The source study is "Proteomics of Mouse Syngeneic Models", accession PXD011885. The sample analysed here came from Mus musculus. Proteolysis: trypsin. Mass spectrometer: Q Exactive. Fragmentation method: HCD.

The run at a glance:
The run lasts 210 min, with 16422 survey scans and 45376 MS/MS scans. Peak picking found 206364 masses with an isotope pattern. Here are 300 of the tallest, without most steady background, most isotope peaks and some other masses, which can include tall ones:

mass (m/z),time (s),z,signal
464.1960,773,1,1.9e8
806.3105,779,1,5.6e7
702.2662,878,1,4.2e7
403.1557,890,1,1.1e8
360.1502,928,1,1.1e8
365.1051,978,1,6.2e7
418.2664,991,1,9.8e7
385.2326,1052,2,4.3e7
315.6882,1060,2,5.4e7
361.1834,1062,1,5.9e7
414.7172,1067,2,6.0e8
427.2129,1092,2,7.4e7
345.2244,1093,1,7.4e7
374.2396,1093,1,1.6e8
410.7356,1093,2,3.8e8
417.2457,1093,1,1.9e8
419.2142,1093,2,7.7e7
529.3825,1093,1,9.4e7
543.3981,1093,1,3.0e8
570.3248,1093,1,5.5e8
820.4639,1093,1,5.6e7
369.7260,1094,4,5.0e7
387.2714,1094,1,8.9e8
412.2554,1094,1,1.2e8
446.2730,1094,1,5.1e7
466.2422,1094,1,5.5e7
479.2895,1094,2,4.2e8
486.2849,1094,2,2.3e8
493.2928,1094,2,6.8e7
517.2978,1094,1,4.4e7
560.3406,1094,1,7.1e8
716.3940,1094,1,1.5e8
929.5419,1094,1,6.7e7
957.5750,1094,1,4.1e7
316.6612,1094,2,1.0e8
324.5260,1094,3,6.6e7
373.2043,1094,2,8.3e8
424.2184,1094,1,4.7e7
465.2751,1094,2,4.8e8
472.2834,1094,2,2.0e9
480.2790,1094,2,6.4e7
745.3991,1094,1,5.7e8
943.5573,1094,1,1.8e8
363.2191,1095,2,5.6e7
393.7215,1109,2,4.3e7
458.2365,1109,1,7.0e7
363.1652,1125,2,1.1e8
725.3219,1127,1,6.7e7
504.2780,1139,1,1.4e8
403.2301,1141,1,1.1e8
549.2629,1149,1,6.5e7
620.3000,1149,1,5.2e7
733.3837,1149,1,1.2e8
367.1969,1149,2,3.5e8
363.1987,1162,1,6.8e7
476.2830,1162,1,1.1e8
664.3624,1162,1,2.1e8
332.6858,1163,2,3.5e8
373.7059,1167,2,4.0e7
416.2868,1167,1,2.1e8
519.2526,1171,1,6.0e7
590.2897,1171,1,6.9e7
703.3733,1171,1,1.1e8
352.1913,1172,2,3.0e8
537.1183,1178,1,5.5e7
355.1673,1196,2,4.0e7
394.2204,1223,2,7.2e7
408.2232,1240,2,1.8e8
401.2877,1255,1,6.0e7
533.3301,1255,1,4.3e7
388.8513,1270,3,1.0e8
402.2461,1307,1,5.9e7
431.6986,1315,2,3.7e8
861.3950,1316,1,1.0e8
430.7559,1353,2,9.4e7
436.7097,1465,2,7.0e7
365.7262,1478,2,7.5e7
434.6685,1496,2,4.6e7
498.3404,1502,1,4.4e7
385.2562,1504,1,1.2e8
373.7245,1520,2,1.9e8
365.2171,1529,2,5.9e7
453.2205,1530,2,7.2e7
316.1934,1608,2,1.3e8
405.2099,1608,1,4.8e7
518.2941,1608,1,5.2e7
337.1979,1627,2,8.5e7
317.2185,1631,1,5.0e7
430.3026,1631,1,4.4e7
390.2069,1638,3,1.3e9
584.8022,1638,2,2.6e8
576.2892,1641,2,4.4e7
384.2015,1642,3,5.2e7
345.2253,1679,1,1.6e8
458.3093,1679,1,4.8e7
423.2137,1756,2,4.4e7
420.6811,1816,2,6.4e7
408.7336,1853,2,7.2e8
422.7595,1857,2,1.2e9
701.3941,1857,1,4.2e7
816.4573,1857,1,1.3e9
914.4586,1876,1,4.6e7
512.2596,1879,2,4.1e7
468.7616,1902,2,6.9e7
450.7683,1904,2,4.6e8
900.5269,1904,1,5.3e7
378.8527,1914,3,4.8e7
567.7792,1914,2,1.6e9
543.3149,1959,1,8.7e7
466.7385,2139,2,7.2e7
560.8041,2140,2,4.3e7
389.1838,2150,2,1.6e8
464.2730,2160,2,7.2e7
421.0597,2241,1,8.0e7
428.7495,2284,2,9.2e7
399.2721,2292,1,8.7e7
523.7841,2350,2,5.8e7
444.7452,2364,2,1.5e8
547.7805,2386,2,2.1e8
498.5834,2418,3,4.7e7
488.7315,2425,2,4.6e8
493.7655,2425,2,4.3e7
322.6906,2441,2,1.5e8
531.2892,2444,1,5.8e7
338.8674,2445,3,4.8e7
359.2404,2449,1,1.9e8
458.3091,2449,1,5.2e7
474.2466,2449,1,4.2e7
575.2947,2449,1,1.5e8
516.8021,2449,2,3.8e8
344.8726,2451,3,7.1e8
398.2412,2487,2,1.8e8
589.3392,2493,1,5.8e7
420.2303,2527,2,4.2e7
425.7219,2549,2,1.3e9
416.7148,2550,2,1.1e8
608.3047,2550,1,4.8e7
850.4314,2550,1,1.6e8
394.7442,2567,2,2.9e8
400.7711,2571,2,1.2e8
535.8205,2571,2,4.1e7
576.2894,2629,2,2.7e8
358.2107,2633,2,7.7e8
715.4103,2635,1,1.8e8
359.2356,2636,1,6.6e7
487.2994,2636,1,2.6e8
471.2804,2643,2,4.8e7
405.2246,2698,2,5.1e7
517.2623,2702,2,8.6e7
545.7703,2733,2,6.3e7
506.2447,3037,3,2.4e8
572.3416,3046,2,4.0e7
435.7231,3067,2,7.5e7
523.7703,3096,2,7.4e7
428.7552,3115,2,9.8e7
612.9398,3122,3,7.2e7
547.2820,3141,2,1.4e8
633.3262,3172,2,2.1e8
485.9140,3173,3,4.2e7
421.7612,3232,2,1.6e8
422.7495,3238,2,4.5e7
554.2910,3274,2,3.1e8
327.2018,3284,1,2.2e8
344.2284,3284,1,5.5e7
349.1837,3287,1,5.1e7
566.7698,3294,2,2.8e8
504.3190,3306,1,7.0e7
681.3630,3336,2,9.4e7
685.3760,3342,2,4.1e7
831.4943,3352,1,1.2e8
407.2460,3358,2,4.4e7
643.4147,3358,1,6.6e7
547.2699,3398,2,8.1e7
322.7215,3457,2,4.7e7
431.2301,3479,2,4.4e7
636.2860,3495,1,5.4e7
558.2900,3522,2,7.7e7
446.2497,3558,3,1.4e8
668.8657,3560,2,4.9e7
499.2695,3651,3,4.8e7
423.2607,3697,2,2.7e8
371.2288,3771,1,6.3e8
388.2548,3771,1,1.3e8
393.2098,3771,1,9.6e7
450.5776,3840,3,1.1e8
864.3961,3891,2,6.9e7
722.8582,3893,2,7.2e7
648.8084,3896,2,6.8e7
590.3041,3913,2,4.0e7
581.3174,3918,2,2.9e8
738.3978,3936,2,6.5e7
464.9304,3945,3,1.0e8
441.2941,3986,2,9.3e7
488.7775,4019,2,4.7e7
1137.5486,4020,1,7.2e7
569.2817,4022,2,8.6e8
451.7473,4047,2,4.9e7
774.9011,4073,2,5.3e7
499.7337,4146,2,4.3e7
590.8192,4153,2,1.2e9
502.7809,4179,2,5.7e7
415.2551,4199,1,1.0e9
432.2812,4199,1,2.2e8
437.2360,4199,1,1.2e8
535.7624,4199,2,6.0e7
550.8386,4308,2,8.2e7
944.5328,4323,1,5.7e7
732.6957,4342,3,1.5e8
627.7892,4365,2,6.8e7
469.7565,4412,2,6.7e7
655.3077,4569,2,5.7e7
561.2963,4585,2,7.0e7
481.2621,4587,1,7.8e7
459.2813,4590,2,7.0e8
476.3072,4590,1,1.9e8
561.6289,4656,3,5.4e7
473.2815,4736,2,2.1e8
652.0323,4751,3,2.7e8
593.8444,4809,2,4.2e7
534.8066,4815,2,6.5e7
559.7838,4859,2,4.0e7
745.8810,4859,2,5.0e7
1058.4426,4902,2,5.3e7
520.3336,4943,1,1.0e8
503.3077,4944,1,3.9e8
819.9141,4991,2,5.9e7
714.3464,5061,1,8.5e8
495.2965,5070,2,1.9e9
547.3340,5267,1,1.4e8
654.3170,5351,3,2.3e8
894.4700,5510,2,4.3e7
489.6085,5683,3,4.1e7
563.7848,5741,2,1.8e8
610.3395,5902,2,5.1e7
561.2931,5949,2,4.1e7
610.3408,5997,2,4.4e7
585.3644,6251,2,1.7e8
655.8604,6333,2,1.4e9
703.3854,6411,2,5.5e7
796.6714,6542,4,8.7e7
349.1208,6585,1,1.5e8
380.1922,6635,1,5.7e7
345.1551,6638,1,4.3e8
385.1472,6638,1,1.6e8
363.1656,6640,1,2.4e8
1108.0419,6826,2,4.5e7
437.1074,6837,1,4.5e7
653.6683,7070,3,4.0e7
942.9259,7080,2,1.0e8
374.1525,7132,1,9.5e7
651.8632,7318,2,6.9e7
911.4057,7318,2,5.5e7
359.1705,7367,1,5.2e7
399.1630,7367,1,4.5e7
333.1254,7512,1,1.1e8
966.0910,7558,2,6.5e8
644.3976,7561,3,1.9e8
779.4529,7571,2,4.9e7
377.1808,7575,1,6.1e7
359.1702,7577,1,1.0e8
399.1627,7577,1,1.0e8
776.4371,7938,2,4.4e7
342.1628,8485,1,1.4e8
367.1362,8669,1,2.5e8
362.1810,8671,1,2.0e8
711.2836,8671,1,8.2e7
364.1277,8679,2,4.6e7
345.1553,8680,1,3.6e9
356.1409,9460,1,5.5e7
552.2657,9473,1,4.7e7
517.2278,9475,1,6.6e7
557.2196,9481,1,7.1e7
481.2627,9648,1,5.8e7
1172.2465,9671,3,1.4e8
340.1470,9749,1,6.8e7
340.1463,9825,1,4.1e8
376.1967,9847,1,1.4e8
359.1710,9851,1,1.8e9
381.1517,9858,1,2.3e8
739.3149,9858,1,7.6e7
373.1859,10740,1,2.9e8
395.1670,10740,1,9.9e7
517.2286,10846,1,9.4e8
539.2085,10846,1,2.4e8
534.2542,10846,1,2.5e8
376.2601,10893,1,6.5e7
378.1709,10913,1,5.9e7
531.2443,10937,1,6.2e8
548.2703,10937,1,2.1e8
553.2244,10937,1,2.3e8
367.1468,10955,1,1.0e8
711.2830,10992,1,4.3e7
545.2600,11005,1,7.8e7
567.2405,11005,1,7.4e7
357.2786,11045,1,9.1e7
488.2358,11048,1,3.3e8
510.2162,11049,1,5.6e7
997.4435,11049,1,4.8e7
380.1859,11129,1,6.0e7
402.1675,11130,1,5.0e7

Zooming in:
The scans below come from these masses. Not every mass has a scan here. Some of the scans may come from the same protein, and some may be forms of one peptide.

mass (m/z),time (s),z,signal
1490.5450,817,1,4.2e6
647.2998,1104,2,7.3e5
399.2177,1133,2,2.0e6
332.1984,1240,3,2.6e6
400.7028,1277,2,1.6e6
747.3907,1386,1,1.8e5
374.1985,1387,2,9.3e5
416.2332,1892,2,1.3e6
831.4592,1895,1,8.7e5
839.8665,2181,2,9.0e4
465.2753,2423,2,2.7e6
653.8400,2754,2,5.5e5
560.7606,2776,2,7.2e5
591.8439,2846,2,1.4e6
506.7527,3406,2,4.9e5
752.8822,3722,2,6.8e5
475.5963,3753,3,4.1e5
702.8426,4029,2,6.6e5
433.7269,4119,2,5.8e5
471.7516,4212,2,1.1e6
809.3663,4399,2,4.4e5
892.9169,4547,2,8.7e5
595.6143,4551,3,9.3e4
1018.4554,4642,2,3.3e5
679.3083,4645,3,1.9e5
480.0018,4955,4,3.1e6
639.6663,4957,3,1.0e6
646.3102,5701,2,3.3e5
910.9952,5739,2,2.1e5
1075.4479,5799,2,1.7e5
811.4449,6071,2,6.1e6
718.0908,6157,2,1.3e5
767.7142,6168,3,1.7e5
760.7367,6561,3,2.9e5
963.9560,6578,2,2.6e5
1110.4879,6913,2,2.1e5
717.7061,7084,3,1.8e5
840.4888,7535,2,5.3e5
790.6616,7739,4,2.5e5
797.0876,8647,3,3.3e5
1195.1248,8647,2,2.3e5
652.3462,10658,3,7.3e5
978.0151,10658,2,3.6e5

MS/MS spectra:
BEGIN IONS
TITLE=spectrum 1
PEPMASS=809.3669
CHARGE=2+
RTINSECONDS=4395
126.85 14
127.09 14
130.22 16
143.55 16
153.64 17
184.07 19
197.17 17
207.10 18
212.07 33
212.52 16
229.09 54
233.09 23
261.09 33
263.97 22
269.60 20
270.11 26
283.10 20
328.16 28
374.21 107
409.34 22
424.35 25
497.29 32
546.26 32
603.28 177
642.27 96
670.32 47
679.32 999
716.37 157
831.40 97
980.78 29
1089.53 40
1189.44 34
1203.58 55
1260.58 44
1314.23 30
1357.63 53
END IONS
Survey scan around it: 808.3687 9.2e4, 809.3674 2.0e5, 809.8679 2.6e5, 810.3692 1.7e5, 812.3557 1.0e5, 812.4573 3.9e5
ID: MEPGN[+0.9840]GSLDLGGDAAGR [0.45]
Annotated peaks:
mz,ion
233.09,a2
261.09,b2
270.11,internal PGN[+0.9840]
374.21,y4
546.26,y6
603.28,y7
670.32,y15-H2O²⁺
679.32,y15²⁺
716.37,y8
831.40,y9
1260.58,y14
1357.63,y15

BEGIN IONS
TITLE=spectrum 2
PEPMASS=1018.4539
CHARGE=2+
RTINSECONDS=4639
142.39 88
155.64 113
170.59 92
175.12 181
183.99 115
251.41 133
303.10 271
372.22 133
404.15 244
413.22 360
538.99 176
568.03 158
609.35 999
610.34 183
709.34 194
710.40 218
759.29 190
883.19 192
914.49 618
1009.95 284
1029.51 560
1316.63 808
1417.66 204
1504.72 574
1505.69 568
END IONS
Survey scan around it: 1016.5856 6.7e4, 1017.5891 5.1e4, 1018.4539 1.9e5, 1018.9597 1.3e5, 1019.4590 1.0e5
ID: [+42.0106]-METQSTGTEDGFTPVTHR [0.99]
Annotated peaks:
mz,ion
175.12,y1
303.10,b2
404.15,b3
413.22,y3
609.35,y5
709.34,y13²⁺
710.40,y6
759.29,b7-H2O
914.49,y8
1009.95,parent-NH3²⁺
1029.51,y9
1316.63,y12
1417.66,y13
1504.72,y14

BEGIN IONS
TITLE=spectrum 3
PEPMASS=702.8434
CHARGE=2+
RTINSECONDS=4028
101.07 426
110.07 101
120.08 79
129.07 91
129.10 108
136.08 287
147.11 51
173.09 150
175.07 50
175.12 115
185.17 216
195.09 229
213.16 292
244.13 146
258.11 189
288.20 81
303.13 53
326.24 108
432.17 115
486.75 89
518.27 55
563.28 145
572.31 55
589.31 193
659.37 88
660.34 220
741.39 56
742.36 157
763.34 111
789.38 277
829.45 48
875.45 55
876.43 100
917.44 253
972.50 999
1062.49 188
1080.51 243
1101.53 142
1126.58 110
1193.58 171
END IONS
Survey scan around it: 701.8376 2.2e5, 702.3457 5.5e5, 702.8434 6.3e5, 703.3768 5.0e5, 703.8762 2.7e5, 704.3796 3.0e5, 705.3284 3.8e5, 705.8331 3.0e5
ID: TAAVGEIC[+57.0215]EEGLR [0.90]
Annotated peaks:
mz,ion
173.09,b2
175.12,y1
244.13,b3
288.20,y2
763.34,y6
1062.49,y9
Likely interfering peptide: LVLYQEAAATNGR, charge 2, m/z 703.38; its peaks: b2 213.16, b3 326.24, y5 518.27, y6 589.31, y7 660.34, y8 789.38, y9 917.44, y10 1080.51

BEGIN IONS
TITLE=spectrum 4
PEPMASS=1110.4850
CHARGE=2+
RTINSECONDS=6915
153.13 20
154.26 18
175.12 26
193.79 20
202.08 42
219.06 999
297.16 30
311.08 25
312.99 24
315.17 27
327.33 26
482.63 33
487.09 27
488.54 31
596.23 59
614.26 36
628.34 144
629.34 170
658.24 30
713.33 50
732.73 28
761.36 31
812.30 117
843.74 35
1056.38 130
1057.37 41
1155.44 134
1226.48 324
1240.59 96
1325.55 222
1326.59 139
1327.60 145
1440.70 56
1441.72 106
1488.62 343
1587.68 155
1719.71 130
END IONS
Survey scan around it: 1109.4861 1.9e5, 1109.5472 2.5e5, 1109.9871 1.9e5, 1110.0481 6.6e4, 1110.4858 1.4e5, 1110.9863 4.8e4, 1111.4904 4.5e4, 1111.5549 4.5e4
ID: NSLGQMVYVAVEDTDC[+57.0215]C[+57.0215]TR picked at isotope +2 [0.98]
Annotated peaks:
mz,ion
175.12,y1
202.08,b2
297.16,b3-H2O
315.17,b3
596.23,y4
614.26,b6-NH3
713.33,b7-NH3
812.30,y6
1056.38,y8
1155.44,y9
1226.48,y10
1325.55,y11
1488.62,y12
1587.68,y13

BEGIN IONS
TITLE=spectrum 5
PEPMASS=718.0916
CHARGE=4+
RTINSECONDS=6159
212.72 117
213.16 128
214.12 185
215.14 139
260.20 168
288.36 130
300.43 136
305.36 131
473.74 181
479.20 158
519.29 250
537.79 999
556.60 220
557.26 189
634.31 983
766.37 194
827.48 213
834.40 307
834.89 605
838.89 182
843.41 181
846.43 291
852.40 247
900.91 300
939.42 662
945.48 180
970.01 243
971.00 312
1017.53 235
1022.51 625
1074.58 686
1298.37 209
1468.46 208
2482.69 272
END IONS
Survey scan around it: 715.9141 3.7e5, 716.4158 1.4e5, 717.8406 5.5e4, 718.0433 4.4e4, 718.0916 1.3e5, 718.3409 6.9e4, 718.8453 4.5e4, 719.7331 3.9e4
ID: QYESLSLFHHSNIEMLSSMDSASVR picked at isotope +1 [0.60]
Annotated peaks:
mz,ion
519.29,y5
634.31,y6
834.40,b14-H2O²⁺
834.89,b14-NH3²⁺
843.41,b14²⁺
852.40,y8
939.42,y9

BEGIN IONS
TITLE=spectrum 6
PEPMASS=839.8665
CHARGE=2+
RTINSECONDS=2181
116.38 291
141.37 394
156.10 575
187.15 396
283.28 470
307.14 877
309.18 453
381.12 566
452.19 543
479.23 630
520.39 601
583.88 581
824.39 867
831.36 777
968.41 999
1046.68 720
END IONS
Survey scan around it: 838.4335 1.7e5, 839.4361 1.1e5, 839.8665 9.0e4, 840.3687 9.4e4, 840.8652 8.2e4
ID: GSGGSEHVLTC[+57.0215]DTAC[+57.0215]K [0.90]
Annotated peaks:
mz,ion
307.14,y2
479.23,y4
824.39,b9
831.36,parent-NH3²⁺
968.41,y8

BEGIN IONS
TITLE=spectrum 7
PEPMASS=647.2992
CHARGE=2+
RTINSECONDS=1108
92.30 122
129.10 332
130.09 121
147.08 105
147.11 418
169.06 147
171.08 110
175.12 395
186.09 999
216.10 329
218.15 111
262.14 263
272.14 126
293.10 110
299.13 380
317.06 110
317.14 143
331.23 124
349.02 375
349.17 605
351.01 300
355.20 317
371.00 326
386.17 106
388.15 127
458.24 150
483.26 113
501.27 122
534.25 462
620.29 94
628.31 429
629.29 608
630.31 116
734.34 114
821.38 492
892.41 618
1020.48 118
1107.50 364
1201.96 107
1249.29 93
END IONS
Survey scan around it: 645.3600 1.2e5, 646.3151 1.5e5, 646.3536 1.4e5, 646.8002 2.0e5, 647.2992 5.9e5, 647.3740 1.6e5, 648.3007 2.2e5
ID: GQSQASNGTGTER picked at isotope +1 [0.99]
Annotated peaks:
mz,ion
169.06,b2-NH3
175.12,y1
186.09,b2
216.10,internal GTG
317.14,internal GTGT
620.29,y6
734.34,y7
821.38,y8
892.41,y9
1020.48,y10
1107.50,y11

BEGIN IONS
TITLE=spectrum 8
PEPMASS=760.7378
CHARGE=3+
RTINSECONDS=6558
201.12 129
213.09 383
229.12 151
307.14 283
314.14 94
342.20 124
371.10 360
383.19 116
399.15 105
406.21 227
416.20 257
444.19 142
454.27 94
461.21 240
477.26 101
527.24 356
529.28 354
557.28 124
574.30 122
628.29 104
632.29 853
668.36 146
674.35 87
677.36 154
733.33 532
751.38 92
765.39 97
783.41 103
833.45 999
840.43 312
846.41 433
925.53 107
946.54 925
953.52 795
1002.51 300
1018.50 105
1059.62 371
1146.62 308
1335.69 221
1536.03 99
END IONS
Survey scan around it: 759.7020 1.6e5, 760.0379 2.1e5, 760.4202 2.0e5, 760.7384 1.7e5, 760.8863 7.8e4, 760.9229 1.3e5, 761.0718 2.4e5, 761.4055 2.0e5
ID: AIFQHSVGLPDLGVLTPEDGKS [0.90]
Annotated peaks:
mz,ion
201.12,internal DL-CO
213.09,internal PD
229.12,internal DL
383.19,internal GLPD
399.15,internal PEDG
477.26,b9²⁺
527.24,internal PEDGK
574.30,b11-H2O²⁺
632.29,y6
668.36,b13²⁺
733.33,y7
765.39,b7-H2O
783.41,b7
840.43,b8
846.41,y8
925.53,a9
953.52,b9
1002.51,y10
1335.69,b13
Likely interfering peptide: FGANAILGVSLAVC[+57.0215]K, charge 2, m/z 760.42; its peaks: y2 307.14, y3 406.21, b5 461.21, y6 677.36, y8 833.45, y9 946.54, y10 1059.62

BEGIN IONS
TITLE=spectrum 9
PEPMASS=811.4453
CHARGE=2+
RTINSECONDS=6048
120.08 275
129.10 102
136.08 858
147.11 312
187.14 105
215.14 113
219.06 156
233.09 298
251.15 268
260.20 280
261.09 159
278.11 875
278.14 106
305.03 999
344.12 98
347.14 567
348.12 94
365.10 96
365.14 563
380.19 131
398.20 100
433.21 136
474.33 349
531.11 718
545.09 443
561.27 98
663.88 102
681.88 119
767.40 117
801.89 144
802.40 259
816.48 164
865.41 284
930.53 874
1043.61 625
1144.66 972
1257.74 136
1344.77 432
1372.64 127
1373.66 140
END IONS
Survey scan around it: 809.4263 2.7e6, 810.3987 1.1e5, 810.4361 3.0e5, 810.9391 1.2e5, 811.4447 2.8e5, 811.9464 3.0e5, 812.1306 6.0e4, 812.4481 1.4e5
ID: YNSLTINNDITLLK [0.99]
Annotated peaks:
mz,ion
129.10,y1-H2O
136.08,imm Y
147.11,y1
187.14,internal LT-CO
215.14,internal LT
260.20,y2
261.09,b2-NH3
278.11,b2
344.12,internal NND
347.14,b3-H2O
348.12,b3-NH3
365.14,b3
474.33,y4
561.27,b5-H2O
663.88,y12-H2O²⁺
816.48,y7
930.53,y8
1043.61,y9
1144.66,y10
1257.74,y11
1344.77,y12

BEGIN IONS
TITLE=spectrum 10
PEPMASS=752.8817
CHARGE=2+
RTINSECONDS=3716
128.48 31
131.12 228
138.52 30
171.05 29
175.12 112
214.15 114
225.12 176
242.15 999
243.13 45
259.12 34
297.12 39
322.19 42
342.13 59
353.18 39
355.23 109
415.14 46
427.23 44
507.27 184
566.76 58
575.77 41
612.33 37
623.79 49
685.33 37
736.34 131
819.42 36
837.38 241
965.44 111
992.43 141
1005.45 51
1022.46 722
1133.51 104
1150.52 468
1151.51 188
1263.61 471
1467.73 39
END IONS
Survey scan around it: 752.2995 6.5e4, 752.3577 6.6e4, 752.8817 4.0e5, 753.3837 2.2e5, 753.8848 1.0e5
ID: LQIQGQTNDANFR [0.99]
Annotated peaks:
mz,ion
175.12,y1
214.15,a2
225.12,b2-NH3
242.15,b2
322.19,y2
355.23,b3
427.23,internal QIQG
507.27,y4
566.76,y10-H2O²⁺
575.77,y10²⁺
623.79,y11-NH3²⁺
736.34,y6
837.38,y7
965.44,y8
1005.45,y9-NH3
1022.46,y9
1133.51,y10-NH3
1150.52,y10
1263.61,y11

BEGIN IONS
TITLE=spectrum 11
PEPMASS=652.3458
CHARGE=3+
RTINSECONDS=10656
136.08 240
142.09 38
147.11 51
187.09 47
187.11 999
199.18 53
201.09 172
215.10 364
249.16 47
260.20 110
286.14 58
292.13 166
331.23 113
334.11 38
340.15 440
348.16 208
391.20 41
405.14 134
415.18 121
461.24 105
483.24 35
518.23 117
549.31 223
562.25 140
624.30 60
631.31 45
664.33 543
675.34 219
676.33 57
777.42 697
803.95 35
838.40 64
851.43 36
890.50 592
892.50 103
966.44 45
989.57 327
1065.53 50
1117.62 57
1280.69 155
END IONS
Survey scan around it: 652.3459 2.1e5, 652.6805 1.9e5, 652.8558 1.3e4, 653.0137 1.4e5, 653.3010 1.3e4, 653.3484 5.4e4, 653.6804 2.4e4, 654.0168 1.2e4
ID: DVAEFLYQVLIDSMALK [0.99]
Annotated peaks:
mz,ion
136.08,imm Y
147.11,y1
187.11,a2
201.09,internal AE
215.10,b2
260.20,y2
286.14,b3
292.13,internal YQ
331.23,y3
334.11,internal DSM
348.16,internal AEF
391.20,internal YQV
405.14,internal DSMA
415.18,b4
461.24,internal AEFL
549.31,y5
562.25,b5
664.33,y6
675.34,b6
777.42,y7
838.40,b7
890.50,y8
989.57,y9
1065.53,b9
1117.62,y10
1280.69,y11

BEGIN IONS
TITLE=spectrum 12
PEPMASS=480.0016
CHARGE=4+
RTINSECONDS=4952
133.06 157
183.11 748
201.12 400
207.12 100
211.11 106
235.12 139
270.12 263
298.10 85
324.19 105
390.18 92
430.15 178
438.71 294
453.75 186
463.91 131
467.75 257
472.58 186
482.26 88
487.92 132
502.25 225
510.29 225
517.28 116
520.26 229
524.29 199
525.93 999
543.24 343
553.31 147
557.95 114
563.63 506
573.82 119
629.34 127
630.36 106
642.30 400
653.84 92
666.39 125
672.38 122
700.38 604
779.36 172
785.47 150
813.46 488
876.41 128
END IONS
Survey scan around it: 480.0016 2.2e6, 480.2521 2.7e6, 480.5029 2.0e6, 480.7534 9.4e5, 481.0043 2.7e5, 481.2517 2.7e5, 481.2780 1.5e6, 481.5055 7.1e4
ID: EVLADRPLFPHVLC[+57.0215]HN [0.99]
Annotated peaks:
mz,ion
133.06,y1
201.12,a2
207.12,internal PH-CO
211.11,b2-H2O
235.12,internal PH
270.12,y2
298.10,internal C[+57.0215]H
324.19,b3-H2O
390.18,y6²⁺
430.15,y3
438.71,y7²⁺
463.91,y11³⁺
502.25,y12³⁺
525.93,y13³⁺
543.24,y4
563.63,y14³⁺
629.34,b11-H2O²⁺
642.30,y5
779.36,y6
876.41,y7

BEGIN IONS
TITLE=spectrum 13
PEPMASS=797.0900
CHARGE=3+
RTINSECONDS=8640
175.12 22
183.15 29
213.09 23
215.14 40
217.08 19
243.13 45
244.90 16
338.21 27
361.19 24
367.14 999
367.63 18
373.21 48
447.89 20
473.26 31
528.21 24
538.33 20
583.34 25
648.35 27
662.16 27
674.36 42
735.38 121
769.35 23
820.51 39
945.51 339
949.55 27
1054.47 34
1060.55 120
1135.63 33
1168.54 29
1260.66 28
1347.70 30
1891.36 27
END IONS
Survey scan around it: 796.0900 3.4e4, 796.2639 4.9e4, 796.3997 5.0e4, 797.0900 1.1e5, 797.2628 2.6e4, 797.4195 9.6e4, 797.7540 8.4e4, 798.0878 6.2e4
ID: ELLASLTQC[+57.0215]LTVDPLSTSVWR [0.90]
Annotated peaks:
mz,ion
175.12,y1
215.14,a2
243.13,b2
338.21,b3-H2O
361.19,y2
373.21,internal ASLT
473.26,y8²⁺
648.35,y5
735.38,y6
945.51,y8
1060.55,y9
1260.66,y11

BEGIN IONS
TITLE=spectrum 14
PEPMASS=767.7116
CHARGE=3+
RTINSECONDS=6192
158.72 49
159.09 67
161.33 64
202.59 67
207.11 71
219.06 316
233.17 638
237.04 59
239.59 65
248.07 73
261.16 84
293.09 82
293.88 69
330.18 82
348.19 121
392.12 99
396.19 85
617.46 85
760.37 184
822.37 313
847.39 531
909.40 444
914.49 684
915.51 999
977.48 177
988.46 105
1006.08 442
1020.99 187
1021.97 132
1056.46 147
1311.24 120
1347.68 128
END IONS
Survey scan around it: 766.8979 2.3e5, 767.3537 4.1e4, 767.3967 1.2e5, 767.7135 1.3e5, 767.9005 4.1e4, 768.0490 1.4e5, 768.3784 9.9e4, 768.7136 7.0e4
ID: FLSFIGGTMC[+57.0215]EIGKPEMQQK [0.60]
Annotated peaks:
mz,ion
233.17,a2
261.16,b2
330.18,b3-H2O
348.19,b3
760.37,y6
847.39,y15²⁺
977.48,y17²⁺
1020.99,y18²⁺

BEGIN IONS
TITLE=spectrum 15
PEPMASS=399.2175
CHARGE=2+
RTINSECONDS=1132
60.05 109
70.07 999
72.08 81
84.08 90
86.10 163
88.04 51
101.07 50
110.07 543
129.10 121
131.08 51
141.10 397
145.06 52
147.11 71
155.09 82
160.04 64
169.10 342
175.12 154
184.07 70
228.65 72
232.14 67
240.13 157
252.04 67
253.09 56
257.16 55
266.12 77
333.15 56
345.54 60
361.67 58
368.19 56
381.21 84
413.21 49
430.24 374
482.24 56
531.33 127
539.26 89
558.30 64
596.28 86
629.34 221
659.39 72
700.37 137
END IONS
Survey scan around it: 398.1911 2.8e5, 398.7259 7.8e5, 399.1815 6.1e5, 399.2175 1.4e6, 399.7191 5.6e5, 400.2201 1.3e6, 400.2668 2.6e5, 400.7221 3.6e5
ID: PAAQPSAR [0.99]
Annotated peaks:
mz,ion
60.05,imm S
70.07,imm P
101.07,imm Q
141.10,a2
169.10,b2
175.12,y1
240.13,b3
368.19,b4
413.21,y4-NH3
430.24,y4
558.30,y5
629.34,y6
700.37,y7

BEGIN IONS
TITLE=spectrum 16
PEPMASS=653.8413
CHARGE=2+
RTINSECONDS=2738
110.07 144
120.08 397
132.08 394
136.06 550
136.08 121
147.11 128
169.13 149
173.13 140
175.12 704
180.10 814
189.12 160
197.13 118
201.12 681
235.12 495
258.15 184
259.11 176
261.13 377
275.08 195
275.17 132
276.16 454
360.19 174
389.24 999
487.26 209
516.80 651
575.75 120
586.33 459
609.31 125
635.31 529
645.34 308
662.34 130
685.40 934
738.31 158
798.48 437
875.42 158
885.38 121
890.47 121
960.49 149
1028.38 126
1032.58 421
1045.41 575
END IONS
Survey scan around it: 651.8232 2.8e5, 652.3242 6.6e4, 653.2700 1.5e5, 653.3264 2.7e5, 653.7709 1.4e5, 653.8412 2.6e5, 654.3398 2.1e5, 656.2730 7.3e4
ID: NC[+57.0215]PHIVVGTPGR [0.99]
Annotated peaks:
mz,ion
110.07,imm H
175.12,y1
258.15,internal VGT
275.08,b2
487.26,y5
516.80,y10²⁺
586.33,y6
645.34,parent-NH3²⁺
685.40,y7
798.48,y8
960.49,b9-H2O
1032.58,y10

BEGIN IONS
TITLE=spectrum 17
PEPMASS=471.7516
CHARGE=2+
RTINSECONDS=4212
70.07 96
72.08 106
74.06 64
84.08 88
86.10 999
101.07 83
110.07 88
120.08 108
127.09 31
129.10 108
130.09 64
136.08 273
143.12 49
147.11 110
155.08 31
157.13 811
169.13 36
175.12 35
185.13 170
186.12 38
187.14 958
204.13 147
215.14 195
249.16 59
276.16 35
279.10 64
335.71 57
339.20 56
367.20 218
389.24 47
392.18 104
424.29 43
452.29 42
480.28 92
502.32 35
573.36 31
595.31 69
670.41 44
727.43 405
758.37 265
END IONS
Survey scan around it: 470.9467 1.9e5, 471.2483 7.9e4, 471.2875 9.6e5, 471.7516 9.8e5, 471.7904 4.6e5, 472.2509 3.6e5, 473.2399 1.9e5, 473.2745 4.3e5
ID: AIYDIYGK [0.99]
Annotated peaks:
mz,ion
84.08,imm K-NH3
86.10,imm L/I
129.10,y1-H2O
130.09,y1-NH3
136.08,imm Y
147.11,y1
157.13,a2
185.13,b2
186.12,y2-H2O
204.13,y2
279.10,internal YD
367.20,y3
392.18,internal IYD
480.28,y4
595.31,y5
758.37,y6

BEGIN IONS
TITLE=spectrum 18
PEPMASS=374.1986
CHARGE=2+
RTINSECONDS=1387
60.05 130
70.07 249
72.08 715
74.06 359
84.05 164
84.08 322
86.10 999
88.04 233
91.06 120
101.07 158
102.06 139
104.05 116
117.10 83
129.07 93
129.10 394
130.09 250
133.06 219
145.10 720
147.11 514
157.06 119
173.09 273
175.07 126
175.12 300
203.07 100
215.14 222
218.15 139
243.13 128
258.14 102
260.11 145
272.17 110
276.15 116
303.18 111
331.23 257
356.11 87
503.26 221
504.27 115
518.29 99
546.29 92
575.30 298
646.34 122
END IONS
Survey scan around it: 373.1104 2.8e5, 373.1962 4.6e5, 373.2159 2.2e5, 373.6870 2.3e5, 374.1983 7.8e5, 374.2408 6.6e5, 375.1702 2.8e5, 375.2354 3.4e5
ID: TAGLEEK [0.98]
Annotated peaks:
mz,ion
74.06,a1
84.05,imm E-H2O
84.08,imm K-NH3
86.10,imm L/I
101.07,internal AG-CO
102.06,imm E
129.07,internal AG
129.10,y1-H2O
130.09,y1-NH3
145.10,a2
147.11,y1
173.09,b2
215.14,internal LE-CO
243.13,internal LE
258.14,y2-H2O
276.15,y2
575.30,y5
646.34,y6

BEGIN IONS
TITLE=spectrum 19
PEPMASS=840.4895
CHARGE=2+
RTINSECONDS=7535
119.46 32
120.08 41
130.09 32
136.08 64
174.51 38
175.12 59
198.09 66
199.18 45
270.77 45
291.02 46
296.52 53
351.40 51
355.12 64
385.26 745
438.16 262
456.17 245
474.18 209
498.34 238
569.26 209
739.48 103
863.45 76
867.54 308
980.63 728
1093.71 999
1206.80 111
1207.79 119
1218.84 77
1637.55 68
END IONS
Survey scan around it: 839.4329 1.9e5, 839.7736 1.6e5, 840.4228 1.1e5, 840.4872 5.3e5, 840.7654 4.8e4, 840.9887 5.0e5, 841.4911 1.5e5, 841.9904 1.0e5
ID: EENTIILQQLLPLR [0.99]
Annotated peaks:
mz,ion
175.12,y1
355.12,b3-H2O
385.26,y3
456.17,b4-H2O
474.18,b4
498.34,y4
569.26,b5-H2O
739.48,y6
867.54,y7
980.63,y8
1093.71,y9
1206.80,y10
1207.79,y10 isotope

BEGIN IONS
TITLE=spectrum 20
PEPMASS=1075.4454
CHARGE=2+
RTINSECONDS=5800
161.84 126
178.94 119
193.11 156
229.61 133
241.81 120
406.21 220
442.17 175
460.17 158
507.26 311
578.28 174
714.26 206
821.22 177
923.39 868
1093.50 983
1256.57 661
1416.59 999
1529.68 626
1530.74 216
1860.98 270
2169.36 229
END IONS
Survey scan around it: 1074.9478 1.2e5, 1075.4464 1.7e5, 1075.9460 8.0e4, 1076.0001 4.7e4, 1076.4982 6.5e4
ID: SSGNNC[+57.0215]IC[+57.0215]YGIWDDTGAMK picked at isotope +1 [0.90]
Annotated peaks:
mz,ion
406.21,y4
442.17,b5-H2O
460.17,b5
507.26,y5
923.39,y8
1093.50,y10
1256.57,y11
1416.59,y12
1529.68,y13

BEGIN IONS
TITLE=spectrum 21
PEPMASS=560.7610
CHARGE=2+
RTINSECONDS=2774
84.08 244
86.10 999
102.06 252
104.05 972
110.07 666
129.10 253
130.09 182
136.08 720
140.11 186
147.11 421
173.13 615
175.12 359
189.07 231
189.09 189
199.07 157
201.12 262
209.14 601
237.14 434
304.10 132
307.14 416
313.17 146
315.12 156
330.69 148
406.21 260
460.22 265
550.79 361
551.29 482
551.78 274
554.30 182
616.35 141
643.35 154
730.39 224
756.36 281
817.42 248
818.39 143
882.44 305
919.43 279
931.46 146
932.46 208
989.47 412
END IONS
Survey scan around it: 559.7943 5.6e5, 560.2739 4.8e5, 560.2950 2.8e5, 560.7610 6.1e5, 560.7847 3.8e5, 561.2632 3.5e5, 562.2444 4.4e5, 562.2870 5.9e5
ID: MGDSGGPLVC[+57.0215]K [0.99]
Annotated peaks:
mz,ion
84.08,imm K-NH3
86.10,imm L/I
104.05,imm M
129.10,y1-H2O
130.09,y1-NH3
147.11,y1
189.07,b2
304.10,b3
307.14,y2
406.21,y3
616.35,y5
730.39,y7
817.42,y8
932.46,y9
989.47,y10

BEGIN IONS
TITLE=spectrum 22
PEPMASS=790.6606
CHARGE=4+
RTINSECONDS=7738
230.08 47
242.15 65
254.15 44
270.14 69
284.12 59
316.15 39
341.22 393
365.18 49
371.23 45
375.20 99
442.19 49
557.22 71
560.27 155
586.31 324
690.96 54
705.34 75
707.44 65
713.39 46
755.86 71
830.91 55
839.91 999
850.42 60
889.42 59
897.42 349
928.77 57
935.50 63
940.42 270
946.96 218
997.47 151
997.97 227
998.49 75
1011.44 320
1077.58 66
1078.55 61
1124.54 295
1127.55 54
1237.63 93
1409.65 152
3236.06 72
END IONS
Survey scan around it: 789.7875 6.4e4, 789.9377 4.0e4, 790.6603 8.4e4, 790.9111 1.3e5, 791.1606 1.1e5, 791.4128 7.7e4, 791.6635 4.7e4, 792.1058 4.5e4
ID: VIQLGTLVDNLTVDPATGDILAGC[+57.0215]HPNPMK [0.90]
Annotated peaks:
mz,ion
230.08,internal DN
242.15,internal IQ
270.14,internal PAT
284.12,internal DPA
316.15,internal TVD
341.22,b3
371.23,internal GTLV
375.20,y3
442.19,y7²⁺
560.27,y16³⁺
586.31,y5
705.34,y13²⁺
707.44,b7-H2O
755.86,y14²⁺
830.91,y16-H2O²⁺
839.91,y16²⁺
897.42,y17²⁺
940.42,y8
946.96,y18²⁺
997.47,y19²⁺
997.97,y19²⁺ isotope
1011.44,y9
1124.54,y10
1237.63,y11
1409.65,y13

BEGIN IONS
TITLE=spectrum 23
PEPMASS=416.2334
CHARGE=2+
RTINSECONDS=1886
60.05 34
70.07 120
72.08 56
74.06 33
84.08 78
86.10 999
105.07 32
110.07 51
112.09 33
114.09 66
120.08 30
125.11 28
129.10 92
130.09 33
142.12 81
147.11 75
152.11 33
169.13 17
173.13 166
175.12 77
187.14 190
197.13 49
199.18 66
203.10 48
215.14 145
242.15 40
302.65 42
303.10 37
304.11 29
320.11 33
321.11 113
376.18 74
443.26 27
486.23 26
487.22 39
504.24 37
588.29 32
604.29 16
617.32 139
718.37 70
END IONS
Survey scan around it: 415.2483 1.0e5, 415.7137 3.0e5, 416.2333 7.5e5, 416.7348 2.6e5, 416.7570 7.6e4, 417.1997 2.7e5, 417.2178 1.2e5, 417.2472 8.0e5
ID: LTLQNDK [0.99]
Annotated peaks:
mz,ion
74.06,imm T
84.08,imm K-NH3
86.10,imm L/I
129.10,y1-H2O
130.09,y1-NH3
147.11,y1
187.14,a2
197.13,b2-H2O
215.14,b2
242.15,internal LQ
376.18,y3
486.23,y4-H2O
487.22,y4-NH3
504.24,y4
617.32,y5
718.37,y6

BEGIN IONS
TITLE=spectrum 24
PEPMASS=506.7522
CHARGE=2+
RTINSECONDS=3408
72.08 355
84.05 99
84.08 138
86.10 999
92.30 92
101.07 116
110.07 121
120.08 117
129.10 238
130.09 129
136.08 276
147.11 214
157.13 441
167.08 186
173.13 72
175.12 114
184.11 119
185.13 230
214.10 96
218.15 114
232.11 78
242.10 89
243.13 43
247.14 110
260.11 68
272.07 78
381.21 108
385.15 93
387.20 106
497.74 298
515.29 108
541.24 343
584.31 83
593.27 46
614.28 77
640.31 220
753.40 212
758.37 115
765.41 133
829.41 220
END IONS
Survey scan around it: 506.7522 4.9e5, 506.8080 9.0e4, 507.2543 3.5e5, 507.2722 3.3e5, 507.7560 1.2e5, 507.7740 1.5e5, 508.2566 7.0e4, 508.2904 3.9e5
ID: QMLVC[+57.0215]YAK [0.99]
Annotated peaks:
mz,ion
72.08,imm V
84.05,imm Q-NH3
84.08,imm K-NH3
86.10,imm L/I
101.07,a1
129.10,y1-H2O
130.09,y1-NH3
136.08,imm Y
147.11,y1
218.15,y2
232.11,a2
242.10,b2-H2O
260.11,b2
381.21,y3
497.74,parent-H2O²⁺
541.24,y4
614.28,b5-H2O
640.31,y5
753.40,y6

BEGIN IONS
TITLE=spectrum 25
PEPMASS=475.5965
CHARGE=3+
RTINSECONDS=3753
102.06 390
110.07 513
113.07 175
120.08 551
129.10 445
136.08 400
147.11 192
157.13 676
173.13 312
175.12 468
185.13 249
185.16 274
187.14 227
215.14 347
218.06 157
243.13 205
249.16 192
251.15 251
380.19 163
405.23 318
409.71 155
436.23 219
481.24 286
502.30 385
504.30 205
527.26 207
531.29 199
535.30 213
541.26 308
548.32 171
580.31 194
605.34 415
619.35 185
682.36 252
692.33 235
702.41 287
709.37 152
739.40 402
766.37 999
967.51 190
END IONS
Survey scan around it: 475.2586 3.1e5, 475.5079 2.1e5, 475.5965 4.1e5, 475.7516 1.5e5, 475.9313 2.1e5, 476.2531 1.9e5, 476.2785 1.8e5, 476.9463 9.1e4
ID: IHETIESINQLK [0.99]
Annotated peaks:
mz,ion
102.06,imm E
110.07,imm H
129.10,y1-H2O
147.11,y1
251.15,b2
380.19,b3
481.24,b4
502.30,y4
702.41,y6

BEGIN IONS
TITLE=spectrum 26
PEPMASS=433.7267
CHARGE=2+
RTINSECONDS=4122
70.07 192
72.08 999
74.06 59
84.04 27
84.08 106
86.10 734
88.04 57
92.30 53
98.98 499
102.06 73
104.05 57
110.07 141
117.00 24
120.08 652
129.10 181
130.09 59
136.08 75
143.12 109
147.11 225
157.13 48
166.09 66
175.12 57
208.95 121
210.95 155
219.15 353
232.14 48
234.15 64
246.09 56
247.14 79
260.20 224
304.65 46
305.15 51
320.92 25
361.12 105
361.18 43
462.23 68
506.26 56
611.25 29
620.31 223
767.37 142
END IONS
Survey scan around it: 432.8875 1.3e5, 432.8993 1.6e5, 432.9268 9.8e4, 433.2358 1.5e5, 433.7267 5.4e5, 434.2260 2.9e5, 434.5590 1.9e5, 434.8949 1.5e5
ID: VFNMDLK [0.99]
Annotated peaks:
mz,ion
72.08,imm V
84.08,imm K-NH3
86.10,imm L/I
88.04,imm D
104.05,imm M
120.08,imm F
129.10,y1-H2O
130.09,y1-NH3
147.11,y1
219.15,a2
246.09,internal NM
247.14,b2
260.20,y2
361.12,internal NMD
506.26,y4
620.31,y5
767.37,y6

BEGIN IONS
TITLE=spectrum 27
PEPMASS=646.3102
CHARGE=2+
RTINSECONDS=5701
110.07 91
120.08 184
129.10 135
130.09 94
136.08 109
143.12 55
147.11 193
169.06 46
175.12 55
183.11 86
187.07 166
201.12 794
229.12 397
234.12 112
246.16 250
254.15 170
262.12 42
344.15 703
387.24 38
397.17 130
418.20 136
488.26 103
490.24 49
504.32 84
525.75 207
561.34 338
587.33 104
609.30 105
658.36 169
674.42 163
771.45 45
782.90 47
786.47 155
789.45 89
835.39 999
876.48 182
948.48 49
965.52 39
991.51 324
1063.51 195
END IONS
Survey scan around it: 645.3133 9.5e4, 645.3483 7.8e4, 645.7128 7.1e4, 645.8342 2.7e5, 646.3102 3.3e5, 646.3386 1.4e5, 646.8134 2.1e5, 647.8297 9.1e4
ID: DIDLPETFDAR [0.99]
Annotated peaks:
mz,ion
120.08,imm F
175.12,y1
187.07,internal DA
201.12,a2
229.12,b2
246.16,y2
344.15,b3
418.20,y7²⁺
490.24,y4-H2O
609.30,y5
835.39,y7
948.48,y8
1063.51,y9

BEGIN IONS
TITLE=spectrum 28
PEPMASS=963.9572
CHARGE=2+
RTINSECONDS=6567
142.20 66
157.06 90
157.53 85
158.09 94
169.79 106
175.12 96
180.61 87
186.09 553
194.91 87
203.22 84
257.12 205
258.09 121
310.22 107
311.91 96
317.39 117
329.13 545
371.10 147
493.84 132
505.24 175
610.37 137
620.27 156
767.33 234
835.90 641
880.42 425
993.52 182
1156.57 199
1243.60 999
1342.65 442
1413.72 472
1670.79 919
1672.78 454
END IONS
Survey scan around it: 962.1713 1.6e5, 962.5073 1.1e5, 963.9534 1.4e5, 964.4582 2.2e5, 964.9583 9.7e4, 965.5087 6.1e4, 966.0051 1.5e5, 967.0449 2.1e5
ID: NAAPC[+57.0215]AVSYLLFDQSDR [0.99]
Annotated peaks:
mz,ion
158.09,a2
175.12,y1
186.09,b2
257.12,b3
258.09,internal PC[+57.0215]
329.13,internal APC[+57.0215]
505.24,y4
620.27,y5
767.33,y6
835.90,y14²⁺
880.42,y7
993.52,y8
1156.57,y9
1243.60,y10
1342.65,y11
1413.72,y12
1670.79,y14

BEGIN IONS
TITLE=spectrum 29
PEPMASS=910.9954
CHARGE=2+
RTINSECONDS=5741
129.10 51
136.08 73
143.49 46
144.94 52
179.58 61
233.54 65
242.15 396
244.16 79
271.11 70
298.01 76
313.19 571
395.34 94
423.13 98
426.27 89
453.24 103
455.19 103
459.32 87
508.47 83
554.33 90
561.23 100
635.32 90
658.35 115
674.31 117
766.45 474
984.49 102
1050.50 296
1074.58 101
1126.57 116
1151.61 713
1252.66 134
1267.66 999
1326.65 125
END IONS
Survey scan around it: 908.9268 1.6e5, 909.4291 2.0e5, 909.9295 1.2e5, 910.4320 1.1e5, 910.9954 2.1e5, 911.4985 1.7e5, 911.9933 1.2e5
ID: LQALQPAAMMPPVSAAPK [0.90]
Annotated peaks:
mz,ion
129.10,y1-H2O
242.15,b2
244.16,y2
313.19,b3
426.27,b4
554.33,b5
766.45,y8
1267.66,y13

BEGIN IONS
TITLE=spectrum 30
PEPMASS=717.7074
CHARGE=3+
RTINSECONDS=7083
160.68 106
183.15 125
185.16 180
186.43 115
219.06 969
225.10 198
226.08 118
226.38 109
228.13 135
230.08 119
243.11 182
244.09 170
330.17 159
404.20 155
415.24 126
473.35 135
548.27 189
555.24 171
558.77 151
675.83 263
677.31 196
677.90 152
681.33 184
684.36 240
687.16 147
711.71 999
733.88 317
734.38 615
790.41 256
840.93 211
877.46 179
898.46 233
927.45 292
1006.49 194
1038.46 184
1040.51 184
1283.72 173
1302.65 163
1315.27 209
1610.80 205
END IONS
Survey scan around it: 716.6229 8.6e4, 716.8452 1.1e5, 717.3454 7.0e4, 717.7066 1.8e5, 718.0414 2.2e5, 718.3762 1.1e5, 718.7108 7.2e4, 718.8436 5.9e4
ID: QNLDTIVQAIQHIEGTQDK [0.90]
Annotated peaks:
mz,ion
225.10,b2-H2O
226.08,b2-NH3
228.13,internal NL
243.11,b2
244.09,internal QD
330.17,internal LDT
548.27,y5
555.24,b5-NH3
675.83,y12-NH3²⁺
677.31,y6
684.36,y12²⁺
711.71,parent-H2O³⁺
733.88,y13²⁺
790.41,y7
898.46,y16²⁺
927.45,y8

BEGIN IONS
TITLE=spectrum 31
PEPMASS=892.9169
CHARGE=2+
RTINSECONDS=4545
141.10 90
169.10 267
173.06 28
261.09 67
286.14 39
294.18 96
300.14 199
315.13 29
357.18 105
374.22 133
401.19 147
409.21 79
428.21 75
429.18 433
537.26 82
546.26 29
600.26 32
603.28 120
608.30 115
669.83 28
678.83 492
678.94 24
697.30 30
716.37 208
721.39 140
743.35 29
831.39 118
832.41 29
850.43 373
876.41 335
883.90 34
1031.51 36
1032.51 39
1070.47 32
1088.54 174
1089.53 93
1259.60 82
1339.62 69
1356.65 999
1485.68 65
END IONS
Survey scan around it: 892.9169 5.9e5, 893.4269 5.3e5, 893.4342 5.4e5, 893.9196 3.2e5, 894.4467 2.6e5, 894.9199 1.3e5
ID: PAMEPGNGSLDLGGDAAGR [0.99]
Annotated peaks:
mz,ion
141.10,a2
169.10,b2
173.06,internal GD
261.09,internal ME
286.14,internal DLG
300.14,b3
315.13,internal GDAA
374.22,y4
401.19,a4
429.18,b4
546.26,y6
603.28,y7
669.83,y15-H2O²⁺
678.83,y15²⁺
697.30,b7
716.37,y8
743.35,y16²⁺
831.39,y9
883.90,parent-H2O²⁺
1031.51,y11
1088.54,y12
1259.60,y14
1339.62,y15-NH3
1356.65,y15
1485.68,y16

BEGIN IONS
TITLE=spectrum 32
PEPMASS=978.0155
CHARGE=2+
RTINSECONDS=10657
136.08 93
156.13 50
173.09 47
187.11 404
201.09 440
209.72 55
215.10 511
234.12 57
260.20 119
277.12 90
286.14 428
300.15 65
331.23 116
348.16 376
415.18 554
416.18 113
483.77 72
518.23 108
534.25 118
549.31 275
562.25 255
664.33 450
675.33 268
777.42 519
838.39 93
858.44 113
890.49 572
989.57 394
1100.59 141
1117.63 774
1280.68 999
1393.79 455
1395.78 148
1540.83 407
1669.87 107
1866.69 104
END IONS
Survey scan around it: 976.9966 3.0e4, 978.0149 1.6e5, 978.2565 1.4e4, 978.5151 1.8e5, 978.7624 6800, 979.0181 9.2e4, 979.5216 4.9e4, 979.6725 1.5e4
The same neutral mass as scan 11, at another charge and at about the same time. Recurring here: scan 11's y3, y5, y6, y7, y8, y9, y10 and y11.
ID: DVAEFLYQVLIDSMALK [0.99]
Annotated peaks:
mz,ion
136.08,imm Y
173.09,internal AE-CO
187.11,a2
201.09,internal AE
215.10,b2
260.20,y2
277.12,internal EF
286.14,b3
300.15,internal VAE
331.23,y3
348.16,internal AEF
415.18,b4
534.25,a5
549.31,y5
562.25,b5
664.33,y6
675.33,b6
777.42,y7
838.39,b7
890.49,y8
989.57,y9
1100.59,y10-NH3
1117.63,y10
1280.68,y11
1393.79,y12
1540.83,y13
1669.87,y14

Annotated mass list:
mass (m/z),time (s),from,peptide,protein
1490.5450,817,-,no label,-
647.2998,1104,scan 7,GQSQASNGTGTER picked at isotope +1,Gramd4
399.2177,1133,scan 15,PAAQPSAR,Mtch1
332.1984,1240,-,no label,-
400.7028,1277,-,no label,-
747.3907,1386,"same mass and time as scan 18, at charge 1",TAGLEEK,Ipo5 (or a close relative)
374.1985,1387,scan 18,TAGLEEK,Ipo5 (or a close relative)
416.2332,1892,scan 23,LTLQNDK,Plscr2
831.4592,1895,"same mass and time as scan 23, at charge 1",LTLQNDK,Plscr2
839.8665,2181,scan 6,GSGGSEHVLTC[+57.0215]DTAC[+57.0215]K,Tmem214
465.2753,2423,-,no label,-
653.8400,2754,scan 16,NC[+57.0215]PHIVVGTPGR,Ddx39b
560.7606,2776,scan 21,MGDSGGPLVC[+57.0215]K,"Chymotrypsinogen A (P00766) of Bos taurus, a contaminant"
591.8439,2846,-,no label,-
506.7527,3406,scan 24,QMLVC[+57.0215]YAK,Ipo5
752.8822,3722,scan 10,LQIQGQTNDANFR,Slc25a30
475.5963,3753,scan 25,IHETIESINQLK,Smarcd2 (or a close relative)
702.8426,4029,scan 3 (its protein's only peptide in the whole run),TAAVGEIC[+57.0215]EEGLR,Trmt1 (rests on one peptide)
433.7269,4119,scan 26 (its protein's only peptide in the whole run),VFNMDLK,Ifi202b (L0HCN1) (rests on one peptide)
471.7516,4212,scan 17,AIYDIYGK,Dnajc11
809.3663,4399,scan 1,MEPGN[+0.9840]GSLDLGGDAAGR (only a guess),"Hnrnpu, if the peptide is right"
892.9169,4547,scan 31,PAMEPGNGSLDLGGDAAGR,Hnrnpu
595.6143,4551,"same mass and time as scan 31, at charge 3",PAMEPGNGSLDLGGDAAGR,Hnrnpu
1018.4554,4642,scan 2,[+42.0106]-METQSTGTEDGFTPVTHR,Pno1
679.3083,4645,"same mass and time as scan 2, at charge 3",[+42.0106]-METQSTGTEDGFTPVTHR,Pno1
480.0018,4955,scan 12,EVLADRPLFPHVLC[+57.0215]HN,Hnrnpu
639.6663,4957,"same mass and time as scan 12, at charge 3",EVLADRPLFPHVLC[+57.0215]HN,Hnrnpu
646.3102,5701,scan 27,DIDLPETFDAR,Ctsb
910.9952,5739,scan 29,LQALQPAAMMPPVSAAPK,a variant or close relative of Adam17
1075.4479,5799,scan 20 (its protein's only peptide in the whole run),SSGNNC[+57.0215]IC[+57.0215]YGIWDDTGAMK picked at isotope +1,Ifi202b (L0HCN1) (rests on one peptide)
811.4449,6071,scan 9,YNSLTINNDITLLK,"Chymotrypsinogen A (P00766) of Bos taurus, a contaminant"
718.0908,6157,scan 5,QYESLSLFHHSNIEMLSSMDSASVR picked at isotope +1 (uncertain),"Adam17, if the peptide is right"
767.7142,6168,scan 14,FLSFIGGTMC[+57.0215]EIGKPEMQQK (uncertain),"Srbd1, if the peptide is right"
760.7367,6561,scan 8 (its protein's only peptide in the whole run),AIFQHSVGLPDLGVLTPEDGKS,Abhd1 (rests on one peptide)
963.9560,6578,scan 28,NAAPC[+57.0215]AVSYLLFDQSDR,Crtap
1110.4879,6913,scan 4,NSLGQMVYVAVEDTDC[+57.0215]C[+57.0215]TR picked at isotope +2,Plscr2
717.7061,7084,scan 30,QNLDTIVQAIQHIEGTQDK,Tfap4
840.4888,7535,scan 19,EENTIILQQLLPLR,Nln
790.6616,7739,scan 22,VIQLGTLVDNLTVDPATGDILAGC[+57.0215]HPNPMK,Pon3
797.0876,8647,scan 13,ELLASLTQC[+57.0215]LTVDPLSTSVWR,Tmem214
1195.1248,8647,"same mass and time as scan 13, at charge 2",ELLASLTQC[+57.0215]LTVDPLSTSVWR,Tmem214
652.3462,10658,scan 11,DVAEFLYQVLIDSMALK,Srprb
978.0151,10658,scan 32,DVAEFLYQVLIDSMALK,Srprb

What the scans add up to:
- Scans 4 and 23: 2 peptides of Phospholipid scramblase 2 (Plscr2, Q9DCW2). These scans cover residues 131-149 and 215-221 of its 307 residues.
- Scans 6 and 13: 2 peptides of Transmembrane protein 214 (Tmem214, Q8BM55). These scans cover residues 384-404 and 454-469 of its 687 residues.
- Scans 9 and 21: 2 peptides of Chymotrypsinogen A (P00766, Bos taurus), a common contaminant. These scans cover residues 94-107 and 192-202 of its 245 residues.
- Scans 12 and 31: 2 peptides of Heterogeneous nuclear ribonucleoprotein U (Hnrnpu, Q8VEK3). These scans cover residues 50-68 and 413-428 of its 800 residues. Scan 1 may belong here too.
- Scans 18 and 24: 2 peptides of Importin-5 (Ipo5, Q8BKC5). These scans cover residues 672-678 and 683-690 of its 1097 residues. 1 of the peptides could also come from a close relative.
- Scans 20 and 26: 2 peptides of Ifi202b (L0HCN1). These scans cover residues 98-104 and 378-396 of its 445 residues.